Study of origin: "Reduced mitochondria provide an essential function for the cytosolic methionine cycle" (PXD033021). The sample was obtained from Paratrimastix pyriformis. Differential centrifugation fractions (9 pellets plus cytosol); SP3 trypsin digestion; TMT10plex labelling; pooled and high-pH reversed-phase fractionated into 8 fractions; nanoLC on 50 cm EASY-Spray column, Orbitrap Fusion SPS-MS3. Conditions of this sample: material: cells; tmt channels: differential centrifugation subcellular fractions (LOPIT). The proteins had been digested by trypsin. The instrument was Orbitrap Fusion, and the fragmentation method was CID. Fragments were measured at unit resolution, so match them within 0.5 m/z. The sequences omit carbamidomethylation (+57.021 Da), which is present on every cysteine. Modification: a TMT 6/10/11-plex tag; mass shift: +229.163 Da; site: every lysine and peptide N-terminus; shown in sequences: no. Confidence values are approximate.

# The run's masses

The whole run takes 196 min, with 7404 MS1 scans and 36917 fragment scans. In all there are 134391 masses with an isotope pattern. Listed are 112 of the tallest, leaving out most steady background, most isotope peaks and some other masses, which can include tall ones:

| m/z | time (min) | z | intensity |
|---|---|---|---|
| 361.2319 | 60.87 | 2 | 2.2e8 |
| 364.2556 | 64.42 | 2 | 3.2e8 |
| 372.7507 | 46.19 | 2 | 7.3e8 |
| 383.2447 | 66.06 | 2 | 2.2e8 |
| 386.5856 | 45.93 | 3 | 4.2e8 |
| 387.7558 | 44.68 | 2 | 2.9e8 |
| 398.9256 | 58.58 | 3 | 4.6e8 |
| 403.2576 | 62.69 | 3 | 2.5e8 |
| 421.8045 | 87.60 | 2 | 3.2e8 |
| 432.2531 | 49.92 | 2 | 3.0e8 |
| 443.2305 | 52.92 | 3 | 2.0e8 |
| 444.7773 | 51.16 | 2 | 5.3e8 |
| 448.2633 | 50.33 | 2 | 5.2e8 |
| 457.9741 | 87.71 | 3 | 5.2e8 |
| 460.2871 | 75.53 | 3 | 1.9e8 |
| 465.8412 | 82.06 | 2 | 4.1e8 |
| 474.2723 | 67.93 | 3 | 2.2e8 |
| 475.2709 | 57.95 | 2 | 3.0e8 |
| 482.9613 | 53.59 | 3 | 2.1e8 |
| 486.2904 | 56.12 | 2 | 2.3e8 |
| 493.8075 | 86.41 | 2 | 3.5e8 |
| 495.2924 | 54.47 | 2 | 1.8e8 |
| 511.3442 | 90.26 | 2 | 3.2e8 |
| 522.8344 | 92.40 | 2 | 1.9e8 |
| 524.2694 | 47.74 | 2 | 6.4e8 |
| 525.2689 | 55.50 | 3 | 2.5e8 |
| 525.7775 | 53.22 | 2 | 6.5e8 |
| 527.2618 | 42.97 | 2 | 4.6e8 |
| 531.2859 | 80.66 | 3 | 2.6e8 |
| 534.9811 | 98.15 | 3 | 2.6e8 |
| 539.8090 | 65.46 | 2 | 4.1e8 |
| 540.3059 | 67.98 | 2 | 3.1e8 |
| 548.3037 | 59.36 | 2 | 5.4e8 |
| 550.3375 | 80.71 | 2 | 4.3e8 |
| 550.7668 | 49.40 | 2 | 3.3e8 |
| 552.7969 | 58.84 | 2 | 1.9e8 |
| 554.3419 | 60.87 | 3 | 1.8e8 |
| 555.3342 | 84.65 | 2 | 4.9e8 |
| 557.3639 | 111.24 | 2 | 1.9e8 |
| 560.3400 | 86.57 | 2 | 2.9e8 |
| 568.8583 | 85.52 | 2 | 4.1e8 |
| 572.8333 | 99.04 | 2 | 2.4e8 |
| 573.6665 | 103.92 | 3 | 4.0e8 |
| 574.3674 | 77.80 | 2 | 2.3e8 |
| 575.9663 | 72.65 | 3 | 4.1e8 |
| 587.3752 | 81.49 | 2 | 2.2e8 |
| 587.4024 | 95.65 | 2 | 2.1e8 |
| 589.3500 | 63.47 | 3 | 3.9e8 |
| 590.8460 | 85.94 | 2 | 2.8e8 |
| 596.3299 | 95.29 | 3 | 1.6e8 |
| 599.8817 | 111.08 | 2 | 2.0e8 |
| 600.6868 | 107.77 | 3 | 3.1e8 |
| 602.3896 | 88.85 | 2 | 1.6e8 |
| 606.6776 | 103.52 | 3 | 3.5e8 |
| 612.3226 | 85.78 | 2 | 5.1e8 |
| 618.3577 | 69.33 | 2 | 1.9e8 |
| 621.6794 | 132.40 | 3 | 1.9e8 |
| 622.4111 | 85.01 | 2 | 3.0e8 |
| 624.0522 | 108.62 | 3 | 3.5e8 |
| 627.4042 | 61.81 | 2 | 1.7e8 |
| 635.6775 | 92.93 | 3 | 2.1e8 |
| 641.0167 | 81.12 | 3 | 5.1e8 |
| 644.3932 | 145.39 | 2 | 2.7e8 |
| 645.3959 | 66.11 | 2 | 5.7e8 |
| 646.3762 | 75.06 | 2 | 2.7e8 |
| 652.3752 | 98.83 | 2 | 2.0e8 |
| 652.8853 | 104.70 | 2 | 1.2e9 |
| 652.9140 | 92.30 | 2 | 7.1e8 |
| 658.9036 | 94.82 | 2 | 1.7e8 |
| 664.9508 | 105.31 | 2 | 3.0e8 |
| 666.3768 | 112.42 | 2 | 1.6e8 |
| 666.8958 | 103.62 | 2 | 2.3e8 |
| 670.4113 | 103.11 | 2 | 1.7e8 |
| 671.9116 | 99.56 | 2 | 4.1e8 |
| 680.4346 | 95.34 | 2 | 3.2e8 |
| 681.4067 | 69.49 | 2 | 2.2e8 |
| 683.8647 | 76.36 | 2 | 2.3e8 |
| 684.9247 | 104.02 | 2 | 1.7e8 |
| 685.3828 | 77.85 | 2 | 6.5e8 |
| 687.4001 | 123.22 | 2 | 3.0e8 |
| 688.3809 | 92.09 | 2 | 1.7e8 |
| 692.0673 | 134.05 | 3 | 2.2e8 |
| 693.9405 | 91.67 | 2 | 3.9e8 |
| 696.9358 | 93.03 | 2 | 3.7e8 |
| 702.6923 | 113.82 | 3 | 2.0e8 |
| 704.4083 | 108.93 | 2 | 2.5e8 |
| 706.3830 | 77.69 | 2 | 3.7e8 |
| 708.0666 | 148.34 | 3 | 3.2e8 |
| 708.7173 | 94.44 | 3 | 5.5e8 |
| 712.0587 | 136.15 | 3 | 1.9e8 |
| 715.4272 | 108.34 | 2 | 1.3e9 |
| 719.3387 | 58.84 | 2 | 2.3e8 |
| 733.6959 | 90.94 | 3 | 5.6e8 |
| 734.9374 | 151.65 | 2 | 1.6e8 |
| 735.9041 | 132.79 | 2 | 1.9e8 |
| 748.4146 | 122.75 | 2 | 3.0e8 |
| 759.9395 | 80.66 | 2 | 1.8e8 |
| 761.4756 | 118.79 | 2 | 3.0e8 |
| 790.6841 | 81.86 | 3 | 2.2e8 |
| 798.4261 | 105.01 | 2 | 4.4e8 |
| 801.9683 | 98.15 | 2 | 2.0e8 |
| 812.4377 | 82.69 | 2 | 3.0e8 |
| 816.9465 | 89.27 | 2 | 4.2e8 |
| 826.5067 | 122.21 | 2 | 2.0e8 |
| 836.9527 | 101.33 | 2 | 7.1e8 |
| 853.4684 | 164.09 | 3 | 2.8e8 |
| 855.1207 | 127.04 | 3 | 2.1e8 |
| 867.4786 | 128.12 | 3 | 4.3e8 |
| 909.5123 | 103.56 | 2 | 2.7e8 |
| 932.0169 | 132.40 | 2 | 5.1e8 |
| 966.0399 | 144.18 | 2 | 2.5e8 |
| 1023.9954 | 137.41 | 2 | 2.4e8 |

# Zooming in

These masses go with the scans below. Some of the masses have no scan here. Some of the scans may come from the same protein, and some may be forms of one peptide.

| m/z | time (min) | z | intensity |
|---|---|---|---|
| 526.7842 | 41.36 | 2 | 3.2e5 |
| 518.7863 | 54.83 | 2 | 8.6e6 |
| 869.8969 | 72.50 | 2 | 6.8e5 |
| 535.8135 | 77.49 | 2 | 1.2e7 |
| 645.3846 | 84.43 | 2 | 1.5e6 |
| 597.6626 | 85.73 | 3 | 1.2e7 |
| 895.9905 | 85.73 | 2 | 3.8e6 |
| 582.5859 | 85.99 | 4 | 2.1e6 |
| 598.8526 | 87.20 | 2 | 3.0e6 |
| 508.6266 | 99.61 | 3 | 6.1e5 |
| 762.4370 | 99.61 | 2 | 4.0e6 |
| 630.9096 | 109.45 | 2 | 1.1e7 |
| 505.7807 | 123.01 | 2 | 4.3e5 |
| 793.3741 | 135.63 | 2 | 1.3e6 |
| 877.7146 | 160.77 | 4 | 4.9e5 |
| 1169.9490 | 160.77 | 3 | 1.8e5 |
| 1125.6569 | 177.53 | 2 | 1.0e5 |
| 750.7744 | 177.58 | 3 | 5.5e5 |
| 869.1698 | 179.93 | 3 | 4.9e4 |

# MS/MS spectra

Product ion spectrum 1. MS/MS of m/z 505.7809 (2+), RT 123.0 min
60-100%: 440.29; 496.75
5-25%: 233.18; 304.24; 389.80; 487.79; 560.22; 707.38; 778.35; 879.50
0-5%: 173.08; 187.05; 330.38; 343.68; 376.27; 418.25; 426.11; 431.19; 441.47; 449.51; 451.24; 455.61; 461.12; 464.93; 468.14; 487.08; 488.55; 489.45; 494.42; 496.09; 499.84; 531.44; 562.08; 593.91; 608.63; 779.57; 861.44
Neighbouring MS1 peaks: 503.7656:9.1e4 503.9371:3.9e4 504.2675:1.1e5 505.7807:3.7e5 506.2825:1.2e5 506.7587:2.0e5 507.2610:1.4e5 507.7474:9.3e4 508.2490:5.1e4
Interpreted peaks: {"233.18": "y2+", "304.24": "y3+", "451.24": "y4+", "489.45": "b2+", "496.75": "prec-H2O++", "560.22": "b3+", "707.38": "b4+", "778.35": "b5+", "879.50": "b6+"}
Possible peptides: {"QMAFATL": 0.98}
From: Importin subunit beta-1 (PAPYR_1451, A0ABQ8USY4)

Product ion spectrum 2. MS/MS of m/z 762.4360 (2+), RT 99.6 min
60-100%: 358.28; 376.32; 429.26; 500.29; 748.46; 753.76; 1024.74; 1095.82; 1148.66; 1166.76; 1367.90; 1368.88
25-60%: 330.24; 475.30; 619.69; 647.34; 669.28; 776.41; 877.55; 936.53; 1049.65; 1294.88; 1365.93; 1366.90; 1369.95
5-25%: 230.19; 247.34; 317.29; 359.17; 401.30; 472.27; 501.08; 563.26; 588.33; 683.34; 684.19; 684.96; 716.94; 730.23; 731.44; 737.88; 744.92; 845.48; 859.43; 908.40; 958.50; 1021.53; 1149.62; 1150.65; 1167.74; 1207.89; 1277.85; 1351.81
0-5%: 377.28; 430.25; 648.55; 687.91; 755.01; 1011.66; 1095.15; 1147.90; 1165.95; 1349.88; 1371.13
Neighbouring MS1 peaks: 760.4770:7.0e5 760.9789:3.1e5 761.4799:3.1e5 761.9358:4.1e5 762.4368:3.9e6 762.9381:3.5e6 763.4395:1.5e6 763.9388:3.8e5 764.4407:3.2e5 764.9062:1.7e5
Interpreted peaks: {"330.24": "a1+", "358.28": "b1+", "359.17": "b1+ isotope", "376.32": "y1+", "377.28": "y1+ isotope", "401.30": "a2+", "429.26": "b2+", "430.25": "b2+ isotope", "472.27": "a3+", "475.30": "y2+", "500.29": "b3+", "588.33": "y3+", "647.34": "b4+", "748.46": "y4+", "753.76": "prec-H2O++", "776.41": "b5+", "859.43": "y5-H2O+", "877.55": "y5+", "936.53": "b6+", "1021.53": "a7+", "1024.74": "y6+", "1049.65": "b7+", "1095.82": "y7+", "1148.66": "b8+", "1149.62": "b8+ isotope", "1166.76": "y8+", "1167.74": "y8+ isotope"}
Possible peptides: {"QAAFECLVK": 0.99}
From: Importin subunit beta-1 (PAPYR_1451, A0ABQ8USY4)

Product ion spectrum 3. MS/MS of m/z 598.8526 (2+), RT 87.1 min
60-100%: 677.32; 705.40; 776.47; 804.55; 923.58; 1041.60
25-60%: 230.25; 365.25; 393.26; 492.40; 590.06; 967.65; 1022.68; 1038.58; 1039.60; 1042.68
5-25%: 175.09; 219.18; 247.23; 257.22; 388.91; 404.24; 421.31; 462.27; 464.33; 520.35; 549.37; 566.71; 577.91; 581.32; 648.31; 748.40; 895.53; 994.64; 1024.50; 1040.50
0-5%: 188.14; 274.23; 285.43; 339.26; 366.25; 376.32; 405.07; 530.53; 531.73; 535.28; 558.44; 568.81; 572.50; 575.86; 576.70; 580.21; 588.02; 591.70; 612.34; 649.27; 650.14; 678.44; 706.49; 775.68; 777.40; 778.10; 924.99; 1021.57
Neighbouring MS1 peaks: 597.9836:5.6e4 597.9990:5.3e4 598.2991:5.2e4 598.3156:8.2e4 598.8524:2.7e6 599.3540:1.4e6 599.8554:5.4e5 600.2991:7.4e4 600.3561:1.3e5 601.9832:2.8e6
Interpreted peaks: {"175.09": "y1+", "257.22": "y2-NH3+", "274.23": "y2+", "365.25": "a1+", "393.26": "b1+", "404.24": "y3-NH3+", "405.07": "y3-NH3+ isotope", "421.31": "y3+", "464.33": "a2+", "492.40": "b2+", "520.35": "y4+", "549.37": "b3+", "590.06": "prec-H2O++", "648.31": "y5+", "649.27": "y5+ isotope", "677.32": "b4+", "678.44": "b4+ isotope", "705.40": "y6+", "706.49": "y6+ isotope", "748.40": "a5+", "776.47": "b5+", "777.40": "b5+ isotope", "804.55": "y7+", "895.53": "a6+", "923.58": "b6+", "994.64": "a7+", "1022.68": "b7+"}
Possible peptides: {"YVGQVFVR": 0.99}
From: Importin subunit beta-1 (PAPYR_1451, A0ABQ8USY4)

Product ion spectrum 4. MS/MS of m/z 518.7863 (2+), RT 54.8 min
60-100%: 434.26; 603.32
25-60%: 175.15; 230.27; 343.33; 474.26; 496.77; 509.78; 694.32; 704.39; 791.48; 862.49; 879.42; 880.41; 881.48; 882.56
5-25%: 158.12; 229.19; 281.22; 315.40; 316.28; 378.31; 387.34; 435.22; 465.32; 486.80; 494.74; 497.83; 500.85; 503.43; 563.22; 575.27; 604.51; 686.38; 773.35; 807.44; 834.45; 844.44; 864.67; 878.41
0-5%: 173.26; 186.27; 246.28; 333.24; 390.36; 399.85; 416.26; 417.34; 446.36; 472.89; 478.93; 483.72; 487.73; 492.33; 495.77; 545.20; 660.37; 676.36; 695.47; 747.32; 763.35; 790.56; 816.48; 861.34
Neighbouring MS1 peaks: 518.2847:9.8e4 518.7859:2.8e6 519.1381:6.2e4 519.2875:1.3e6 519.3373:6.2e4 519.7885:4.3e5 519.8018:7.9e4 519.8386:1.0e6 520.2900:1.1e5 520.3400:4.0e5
Interpreted peaks: {"158.12": "y1-NH3+", "175.15": "y1+", "229.19": "y2-NH3+", "246.28": "y2+", "315.40": "a1+", "333.24": "y3+", "343.33": "b1+", "416.26": "y4-H2O+", "434.26": "y4+", "435.22": "y4+ isotope", "446.36": "a2+", "474.26": "b2+", "509.78": "prec-H2O++", "545.20": "y5-H2O+", "563.22": "y5+", "575.27": "a3+", "603.32": "b3+", "604.51": "b3+ isotope", "686.38": "b4-H2O+", "694.32": "y6+", "695.47": "y6+ isotope", "704.39": "b4+", "773.35": "b5-H2O+", "791.48": "b5+", "834.45": "a6+", "844.44": "b6-H2O+", "862.49": "b6+"}
Possible peptides: {"LMETSAR": 0.99}
From: Importin subunit beta-1 (PAPYR_1451, A0ABQ8USY4)

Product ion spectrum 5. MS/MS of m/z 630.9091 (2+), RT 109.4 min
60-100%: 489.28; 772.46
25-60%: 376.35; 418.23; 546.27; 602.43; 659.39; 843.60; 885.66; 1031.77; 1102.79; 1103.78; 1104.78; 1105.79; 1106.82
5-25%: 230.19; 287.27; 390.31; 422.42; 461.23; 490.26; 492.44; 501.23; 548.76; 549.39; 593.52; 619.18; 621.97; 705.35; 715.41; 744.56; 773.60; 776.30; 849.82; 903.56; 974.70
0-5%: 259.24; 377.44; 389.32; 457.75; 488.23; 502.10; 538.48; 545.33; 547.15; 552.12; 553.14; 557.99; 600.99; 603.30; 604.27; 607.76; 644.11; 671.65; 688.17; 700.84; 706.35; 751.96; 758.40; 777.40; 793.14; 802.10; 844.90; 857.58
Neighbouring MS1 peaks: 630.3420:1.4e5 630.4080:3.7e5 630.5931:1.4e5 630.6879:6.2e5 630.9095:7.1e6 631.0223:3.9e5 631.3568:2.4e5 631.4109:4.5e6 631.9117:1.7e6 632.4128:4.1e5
Interpreted peaks: {"259.24": "a1+", "287.27": "b1+", "376.35": "y1+", "377.44": "y1+ isotope", "390.31": "a2+", "418.23": "b2+", "422.42": "y6++", "461.23": "a3+", "489.28": "b3+ or y2+", "546.27": "b4+", "547.15": "b4+ isotope", "602.43": "y3+", "603.30": "y3+ isotope", "621.97": "prec-H2O++", "659.39": "b5+", "715.41": "y4+", "744.56": "a6+", "772.46": "y5+ or b6+", "843.60": "y6+", "857.58": "a7+", "885.66": "b7+", "974.70": "y7+"}
Possible peptides: {"GMAGLILK": 0.99}
From: Importin subunit beta-1 (PAPYR_1451, A0ABQ8USY4)

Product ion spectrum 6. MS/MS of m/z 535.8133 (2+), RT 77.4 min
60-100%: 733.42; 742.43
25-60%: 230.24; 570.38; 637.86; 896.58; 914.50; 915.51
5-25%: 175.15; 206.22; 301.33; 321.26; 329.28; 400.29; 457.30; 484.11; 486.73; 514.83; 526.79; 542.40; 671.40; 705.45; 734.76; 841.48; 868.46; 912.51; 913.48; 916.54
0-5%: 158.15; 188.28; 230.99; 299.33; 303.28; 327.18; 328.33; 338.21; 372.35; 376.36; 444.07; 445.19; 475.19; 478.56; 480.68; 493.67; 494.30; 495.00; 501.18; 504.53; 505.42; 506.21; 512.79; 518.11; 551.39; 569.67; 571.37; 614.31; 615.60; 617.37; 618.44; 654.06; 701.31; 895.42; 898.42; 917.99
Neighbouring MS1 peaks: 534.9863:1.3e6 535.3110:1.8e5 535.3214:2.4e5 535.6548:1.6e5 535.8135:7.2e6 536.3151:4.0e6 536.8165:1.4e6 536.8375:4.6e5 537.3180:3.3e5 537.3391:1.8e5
Interpreted peaks: {"158.15": "y1-NH3+", "175.15": "y1+", "301.33": "a1+", "321.26": "y2-NH3+", "329.28": "b1+", "338.21": "y2+", "372.35": "a2+", "400.29": "b2+", "457.30": "b3+", "501.18": "y3+", "526.79": "prec-H2O++", "542.40": "a4+", "570.38": "b4+", "571.37": "b4+ isotope", "614.31": "y4+", "671.40": "y5+", "705.45": "a5+", "733.42": "b5+", "742.43": "y6+", "896.58": "b6+"}
Possible peptides: {"VAGLYYR": 0.99}
From: Importin subunit beta-1 (PAPYR_1451, A0ABQ8USY4)

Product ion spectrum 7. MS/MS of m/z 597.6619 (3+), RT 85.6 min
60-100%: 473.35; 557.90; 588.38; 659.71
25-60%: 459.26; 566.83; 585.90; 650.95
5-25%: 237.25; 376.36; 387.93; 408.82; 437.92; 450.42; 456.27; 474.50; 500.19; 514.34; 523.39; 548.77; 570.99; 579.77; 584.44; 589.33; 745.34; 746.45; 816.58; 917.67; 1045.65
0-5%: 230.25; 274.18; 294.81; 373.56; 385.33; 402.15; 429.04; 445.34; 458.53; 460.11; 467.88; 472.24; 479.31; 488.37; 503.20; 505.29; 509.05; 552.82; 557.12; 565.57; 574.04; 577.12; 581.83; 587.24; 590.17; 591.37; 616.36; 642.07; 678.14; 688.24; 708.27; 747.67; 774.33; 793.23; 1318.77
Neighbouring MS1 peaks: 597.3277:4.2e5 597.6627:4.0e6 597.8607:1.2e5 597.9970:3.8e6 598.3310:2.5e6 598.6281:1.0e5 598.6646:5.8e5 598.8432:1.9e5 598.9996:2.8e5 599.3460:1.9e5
Interpreted peaks: {"237.25": "y2++", "376.36": "y1+", "437.92": "y6++", "450.42": "b6-H2O++", "459.26": "b6++", "473.35": "y2+", "474.50": "y2+ isotope", "488.37": "y7++", "514.34": "b7-H2O++", "523.39": "b7++", "557.90": "b8-H2O++", "566.83": "b8++", "579.77": "y9-H2O++ or y9-NH3++", "588.38": "y3+ or y9++", "616.36": "b3+", "650.95": "b10-H2O++", "659.71": "y4+ or b10++", "745.34": "b4+", "746.45": "y5+", "816.58": "b5+", "917.67": "b6+", "1045.65": "b7+", "1318.77": "b10+"}
Possible peptides: {"IICEATQSADPK": 0.99}
From: Importin subunit beta-1 (PAPYR_1451, A0ABQ8USY4)

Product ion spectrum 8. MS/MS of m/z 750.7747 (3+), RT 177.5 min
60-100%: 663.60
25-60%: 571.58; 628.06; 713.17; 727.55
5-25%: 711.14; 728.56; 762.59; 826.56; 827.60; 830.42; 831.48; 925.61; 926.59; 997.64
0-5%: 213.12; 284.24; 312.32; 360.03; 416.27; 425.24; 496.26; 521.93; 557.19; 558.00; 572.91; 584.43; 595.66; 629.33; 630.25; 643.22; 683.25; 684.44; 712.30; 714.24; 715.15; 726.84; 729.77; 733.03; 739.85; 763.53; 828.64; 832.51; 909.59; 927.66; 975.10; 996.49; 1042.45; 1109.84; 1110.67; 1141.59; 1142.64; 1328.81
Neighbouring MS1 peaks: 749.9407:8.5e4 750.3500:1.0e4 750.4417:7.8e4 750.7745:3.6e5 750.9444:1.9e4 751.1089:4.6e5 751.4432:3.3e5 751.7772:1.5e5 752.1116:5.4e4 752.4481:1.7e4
Interpreted peaks: {"416.27": "y3+", "521.93": "b8++", "571.58": "b9++", "628.06": "b10++", "663.60": "b11++", "683.25": "b5+", "684.44": "b5+ isotope", "711.14": "y13++", "713.17": "b12++", "727.55": "y6+", "728.56": "y6+ isotope", "762.59": "b13++", "826.56": "y7+", "827.60": "y7+ isotope", "830.42": "b6+", "831.48": "b6+ isotope", "925.61": "y8+", "926.59": "y8+ isotope", "996.49": "y9+", "1109.84": "y10+", "1110.67": "y10+ isotope", "1141.59": "b9+", "1142.64": "b9+ isotope"}
Possible peptides: {"AAPDVFPDVLAVVPTLIQR": 0.99}
From: Importin subunit beta-1 (PAPYR_1451, A0ABQ8USY4)

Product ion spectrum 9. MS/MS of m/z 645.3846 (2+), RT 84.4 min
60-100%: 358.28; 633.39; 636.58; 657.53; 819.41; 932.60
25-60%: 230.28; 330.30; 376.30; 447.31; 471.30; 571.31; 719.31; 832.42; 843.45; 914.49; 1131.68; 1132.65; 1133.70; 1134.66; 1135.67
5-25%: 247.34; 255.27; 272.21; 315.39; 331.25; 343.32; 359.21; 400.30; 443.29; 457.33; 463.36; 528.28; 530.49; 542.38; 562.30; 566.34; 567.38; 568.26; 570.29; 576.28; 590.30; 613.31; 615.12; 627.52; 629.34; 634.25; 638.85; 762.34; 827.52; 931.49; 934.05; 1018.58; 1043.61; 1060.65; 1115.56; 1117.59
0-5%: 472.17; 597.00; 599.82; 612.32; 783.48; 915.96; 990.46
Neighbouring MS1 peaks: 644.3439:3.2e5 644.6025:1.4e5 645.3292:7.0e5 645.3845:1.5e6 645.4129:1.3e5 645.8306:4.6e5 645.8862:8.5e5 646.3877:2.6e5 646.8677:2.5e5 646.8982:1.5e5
Interpreted peaks: {"330.30": "a1+", "358.28": "b1+ or y1-H2O+", "376.30": "y1+", "443.29": "a2+", "447.31": "y2+", "471.30": "b2+", "472.17": "b2+ isotope", "528.28": "b3+", "629.34": "a4+", "633.39": "y3+", "634.25": "y3+ isotope", "636.58": "prec-H2O++", "762.34": "y4+", "819.41": "y5+", "843.45": "b5+", "914.49": "b6+", "932.60": "y6+"}
Possible peptides: {"QIGEWAK": 0.99}
From: Importin subunit beta-1 (PAPYR_1451, A0ABQ8USY4)

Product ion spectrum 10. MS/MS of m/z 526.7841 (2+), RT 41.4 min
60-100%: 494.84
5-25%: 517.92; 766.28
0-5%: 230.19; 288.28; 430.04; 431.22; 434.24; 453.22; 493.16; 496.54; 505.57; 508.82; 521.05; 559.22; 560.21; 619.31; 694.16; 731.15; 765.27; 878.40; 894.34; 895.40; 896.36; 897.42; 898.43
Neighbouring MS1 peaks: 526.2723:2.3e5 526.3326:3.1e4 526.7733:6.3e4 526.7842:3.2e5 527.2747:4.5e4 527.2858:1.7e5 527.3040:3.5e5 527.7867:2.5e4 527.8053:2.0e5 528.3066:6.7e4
Interpreted peaks: {"434.24": "y4+", "517.92": "prec-H2O++"}
Possible peptides: {"LM[+15.9949]ETSAR": 0.65, "GYADEIR": 0.10}
From: Importin subunit beta-1 (PAPYR_1451, A0ABQ8USY4), if the peptide is right

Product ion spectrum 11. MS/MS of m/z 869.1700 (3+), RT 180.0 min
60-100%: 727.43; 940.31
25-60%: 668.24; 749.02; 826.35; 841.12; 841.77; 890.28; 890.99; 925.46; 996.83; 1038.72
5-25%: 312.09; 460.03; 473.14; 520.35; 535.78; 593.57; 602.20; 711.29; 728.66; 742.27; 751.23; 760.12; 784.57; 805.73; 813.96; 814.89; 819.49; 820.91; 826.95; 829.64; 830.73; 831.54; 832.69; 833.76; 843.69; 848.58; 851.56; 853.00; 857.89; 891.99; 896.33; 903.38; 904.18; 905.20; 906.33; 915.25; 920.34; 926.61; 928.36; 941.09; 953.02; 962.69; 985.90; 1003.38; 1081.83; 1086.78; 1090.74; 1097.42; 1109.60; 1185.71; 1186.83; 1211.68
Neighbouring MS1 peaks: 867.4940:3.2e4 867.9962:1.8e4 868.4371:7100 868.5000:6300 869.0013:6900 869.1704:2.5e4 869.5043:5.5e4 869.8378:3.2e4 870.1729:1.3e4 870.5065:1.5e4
Compared with scan 8, the neutral mass is about 355.19 Da heavier. Recurring here: that scan's y7+, y8+, y9+, y10+ and y13++. Shifted by that mass, divided by the ion's charge: scan 8's b5+ to 1038.72 (b8+ here), b6+ to 1185.71 (b9+ here), b9++ to 749.02 (b12++ here), b10++ to 805.73 (b13++ here), b11++ to 841.12 (b14++ here).
Interpreted peaks: {"711.29": "y13++", "727.43": "y6+ or b5+", "749.02": "b12++", "784.57": "y14++", "805.73": "b13++", "826.35": "y7+", "841.12": "b14++", "890.99": "b15++", "925.46": "y8+", "926.61": "y8+ isotope", "940.31": "y17++ or b16++", "996.83": "y9+", "1038.72": "b8+", "1086.78": "b19-H2O++", "1109.60": "y10+", "1185.71": "b9+"}
Possible peptides: {"IQNAAPDVFPDVLAVVPTLIQR": 0.90}
From: Importin subunit beta-1 (PAPYR_1451, A0ABQ8USY4)

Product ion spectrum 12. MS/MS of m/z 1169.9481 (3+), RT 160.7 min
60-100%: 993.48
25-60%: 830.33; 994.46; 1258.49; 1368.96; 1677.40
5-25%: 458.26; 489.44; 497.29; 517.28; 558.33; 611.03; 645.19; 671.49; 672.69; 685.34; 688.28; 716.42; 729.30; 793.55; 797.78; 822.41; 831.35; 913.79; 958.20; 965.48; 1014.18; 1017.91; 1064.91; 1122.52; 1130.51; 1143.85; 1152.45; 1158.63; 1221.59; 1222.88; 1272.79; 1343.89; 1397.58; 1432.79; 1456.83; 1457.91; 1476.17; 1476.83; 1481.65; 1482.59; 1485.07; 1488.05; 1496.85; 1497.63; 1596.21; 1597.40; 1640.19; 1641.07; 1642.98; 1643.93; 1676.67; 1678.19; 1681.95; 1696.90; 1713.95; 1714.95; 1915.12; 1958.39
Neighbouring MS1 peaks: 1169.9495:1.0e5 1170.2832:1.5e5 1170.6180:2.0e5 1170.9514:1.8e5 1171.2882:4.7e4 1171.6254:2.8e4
Interpreted peaks: {"458.26": "y6++", "489.44": "a3+", "497.29": "b7++", "517.28": "b3+", "558.33": "y5+", "716.42": "b5+", "793.55": "y12++", "830.33": "b6+", "831.35": "b6+ isotope", "965.48": "a7+", "993.48": "b7+", "994.46": "b7+ isotope", "1014.18": "y17++", "1064.91": "y27+++", "1158.63": "y8+", "1221.59": "b9+", "1258.49": "y21++", "1272.79": "y9+", "1343.89": "y10+", "1456.83": "y11+", "1457.91": "y11+ isotope", "1476.17": "b23++", "1481.65": "b11+", "1482.59": "b11+ isotope", "1596.21": "y27++", "1642.98": "y13+", "1643.93": "y13+ isotope", "1681.95": "b13+", "1696.90": "y14-NH3+", "1713.95": "y14+", "1714.95": "y14+ isotope"}
Possible peptides: {"SAEQANYPMFLLSLAGELANNEKPSQAR": 0.99}
From: Importin subunit beta-1 (PAPYR_1451, A0ABQ8USY4)

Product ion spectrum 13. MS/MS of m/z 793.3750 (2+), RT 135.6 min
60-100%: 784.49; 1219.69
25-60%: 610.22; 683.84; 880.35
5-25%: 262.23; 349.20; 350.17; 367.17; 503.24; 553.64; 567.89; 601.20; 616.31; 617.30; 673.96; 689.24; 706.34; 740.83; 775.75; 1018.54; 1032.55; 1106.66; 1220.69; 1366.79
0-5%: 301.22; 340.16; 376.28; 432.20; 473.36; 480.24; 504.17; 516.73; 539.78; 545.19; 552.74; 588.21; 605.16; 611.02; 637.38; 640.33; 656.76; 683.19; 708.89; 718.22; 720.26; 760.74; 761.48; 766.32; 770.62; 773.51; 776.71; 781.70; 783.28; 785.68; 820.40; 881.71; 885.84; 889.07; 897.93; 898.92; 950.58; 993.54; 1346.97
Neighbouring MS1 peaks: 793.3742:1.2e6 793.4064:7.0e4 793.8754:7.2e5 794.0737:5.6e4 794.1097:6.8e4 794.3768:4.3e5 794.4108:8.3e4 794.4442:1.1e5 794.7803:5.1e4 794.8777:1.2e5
Interpreted peaks: {"350.17": "y3-NH3+", "367.17": "y3+", "637.38": "b3+", "706.34": "y6+", "766.32": "b4+", "784.49": "prec-H2O++", "820.40": "y7+", "880.35": "b5+", "1106.66": "b7+", "1219.69": "b8+", "1220.69": "b8+ isotope", "1366.79": "b9+"}
Possible peptides: {"FMEENPEIFNS": 0.99}
From: GTP-binding protein YPTM1 (PAPYR_11336, A0ABQ8U6T4)

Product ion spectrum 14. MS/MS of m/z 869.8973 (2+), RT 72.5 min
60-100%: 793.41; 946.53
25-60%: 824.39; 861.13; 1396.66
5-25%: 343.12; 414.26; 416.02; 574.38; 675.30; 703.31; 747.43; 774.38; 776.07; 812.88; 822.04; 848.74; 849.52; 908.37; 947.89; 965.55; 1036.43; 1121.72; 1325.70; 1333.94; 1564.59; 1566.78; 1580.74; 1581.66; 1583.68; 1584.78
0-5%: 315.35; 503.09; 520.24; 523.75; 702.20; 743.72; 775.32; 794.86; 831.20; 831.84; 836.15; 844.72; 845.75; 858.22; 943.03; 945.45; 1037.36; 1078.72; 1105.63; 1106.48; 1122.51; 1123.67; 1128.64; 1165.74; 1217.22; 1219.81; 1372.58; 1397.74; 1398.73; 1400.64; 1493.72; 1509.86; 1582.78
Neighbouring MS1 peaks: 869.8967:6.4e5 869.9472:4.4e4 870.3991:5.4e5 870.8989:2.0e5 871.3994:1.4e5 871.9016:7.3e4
Interpreted peaks: {"315.35": "a1+", "343.12": "b1+", "414.26": "b2+", "520.24": "y4+", "574.38": "b3+", "675.30": "a4+", "703.31": "b4+", "774.38": "b5+", "793.41": "y6+", "861.13": "prec-H2O++", "908.37": "y7+", "946.53": "b7+", "965.55": "y8+", "1036.43": "y9+", "1037.36": "y9+ isotope", "1106.48": "b8+", "1325.70": "y11+", "1396.66": "y12+", "1397.74": "y12+ isotope", "1493.72": "b11+", "1564.59": "b12+"}
Possible peptides: {"IACEAGDCLNCAR": 0.99}
From: ADP-ribosylation factor 1 (PAPYR_8607, A0ABQ8UHD4)

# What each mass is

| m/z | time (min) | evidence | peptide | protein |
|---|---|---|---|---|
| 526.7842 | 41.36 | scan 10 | LM[+15.9949]ETSAR (uncertain) | Importin subunit beta-1 (A0ABQ8USY4), if the peptide is right |
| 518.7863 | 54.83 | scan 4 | LMETSAR | Importin subunit beta-1 (A0ABQ8USY4) |
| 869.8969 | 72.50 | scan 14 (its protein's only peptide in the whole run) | IACEAGDCLNCAR | ADP-ribosylation factor 1 (A0ABQ8UHD4) (rests on one peptide) |
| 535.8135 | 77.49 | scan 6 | VAGLYYR | Importin subunit beta-1 (A0ABQ8USY4) |
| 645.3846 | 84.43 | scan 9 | QIGEWAK | Importin subunit beta-1 (A0ABQ8USY4) |
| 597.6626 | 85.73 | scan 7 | IICEATQSADPK | Importin subunit beta-1 (A0ABQ8USY4) |
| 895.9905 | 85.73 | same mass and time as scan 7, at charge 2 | IICEATQSADPK | Importin subunit beta-1 (A0ABQ8USY4) |
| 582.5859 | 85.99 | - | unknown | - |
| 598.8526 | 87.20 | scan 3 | YVGQVFVR | Importin subunit beta-1 (A0ABQ8USY4) |
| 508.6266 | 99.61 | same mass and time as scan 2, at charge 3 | QAAFECLVK | Importin subunit beta-1 (A0ABQ8USY4) |
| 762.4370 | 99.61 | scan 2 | QAAFECLVK | Importin subunit beta-1 (A0ABQ8USY4) |
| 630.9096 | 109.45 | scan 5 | GMAGLILK | Importin subunit beta-1 (A0ABQ8USY4) |
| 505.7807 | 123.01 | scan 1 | QMAFATL | Importin subunit beta-1 (A0ABQ8USY4) |
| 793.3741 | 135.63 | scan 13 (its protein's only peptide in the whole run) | FMEENPEIFNS | GTP-binding protein YPTM1 (A0ABQ8U6T4) (rests on one peptide) |
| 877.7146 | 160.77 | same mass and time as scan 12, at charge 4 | SAEQANYPMFLLSLAGELANNEKPSQAR | Importin subunit beta-1 (A0ABQ8USY4) |
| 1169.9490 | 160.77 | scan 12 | SAEQANYPMFLLSLAGELANNEKPSQAR | Importin subunit beta-1 (A0ABQ8USY4) |
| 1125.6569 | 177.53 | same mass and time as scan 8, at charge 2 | AAPDVFPDVLAVVPTLIQR | Importin subunit beta-1 (A0ABQ8USY4) |
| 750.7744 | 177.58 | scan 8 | AAPDVFPDVLAVVPTLIQR | Importin subunit beta-1 (A0ABQ8USY4) |
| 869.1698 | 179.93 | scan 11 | IQNAAPDVFPDVLAVVPTLIQR | Importin subunit beta-1 (A0ABQ8USY4) |

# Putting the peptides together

- Scans 1, 2, 3, 4, 5, 6, 7, 8, 9, 11 and 12: 11 peptides of Importin subunit beta-1 (PAPYR_1451, A0ABQ8USY4). These scans cover residues 26-61, 93-99, 219-230, 233-248, 505-511, 531-552, 713-720 and 844-850 of its 856 residues. Scan 10 may belong here too.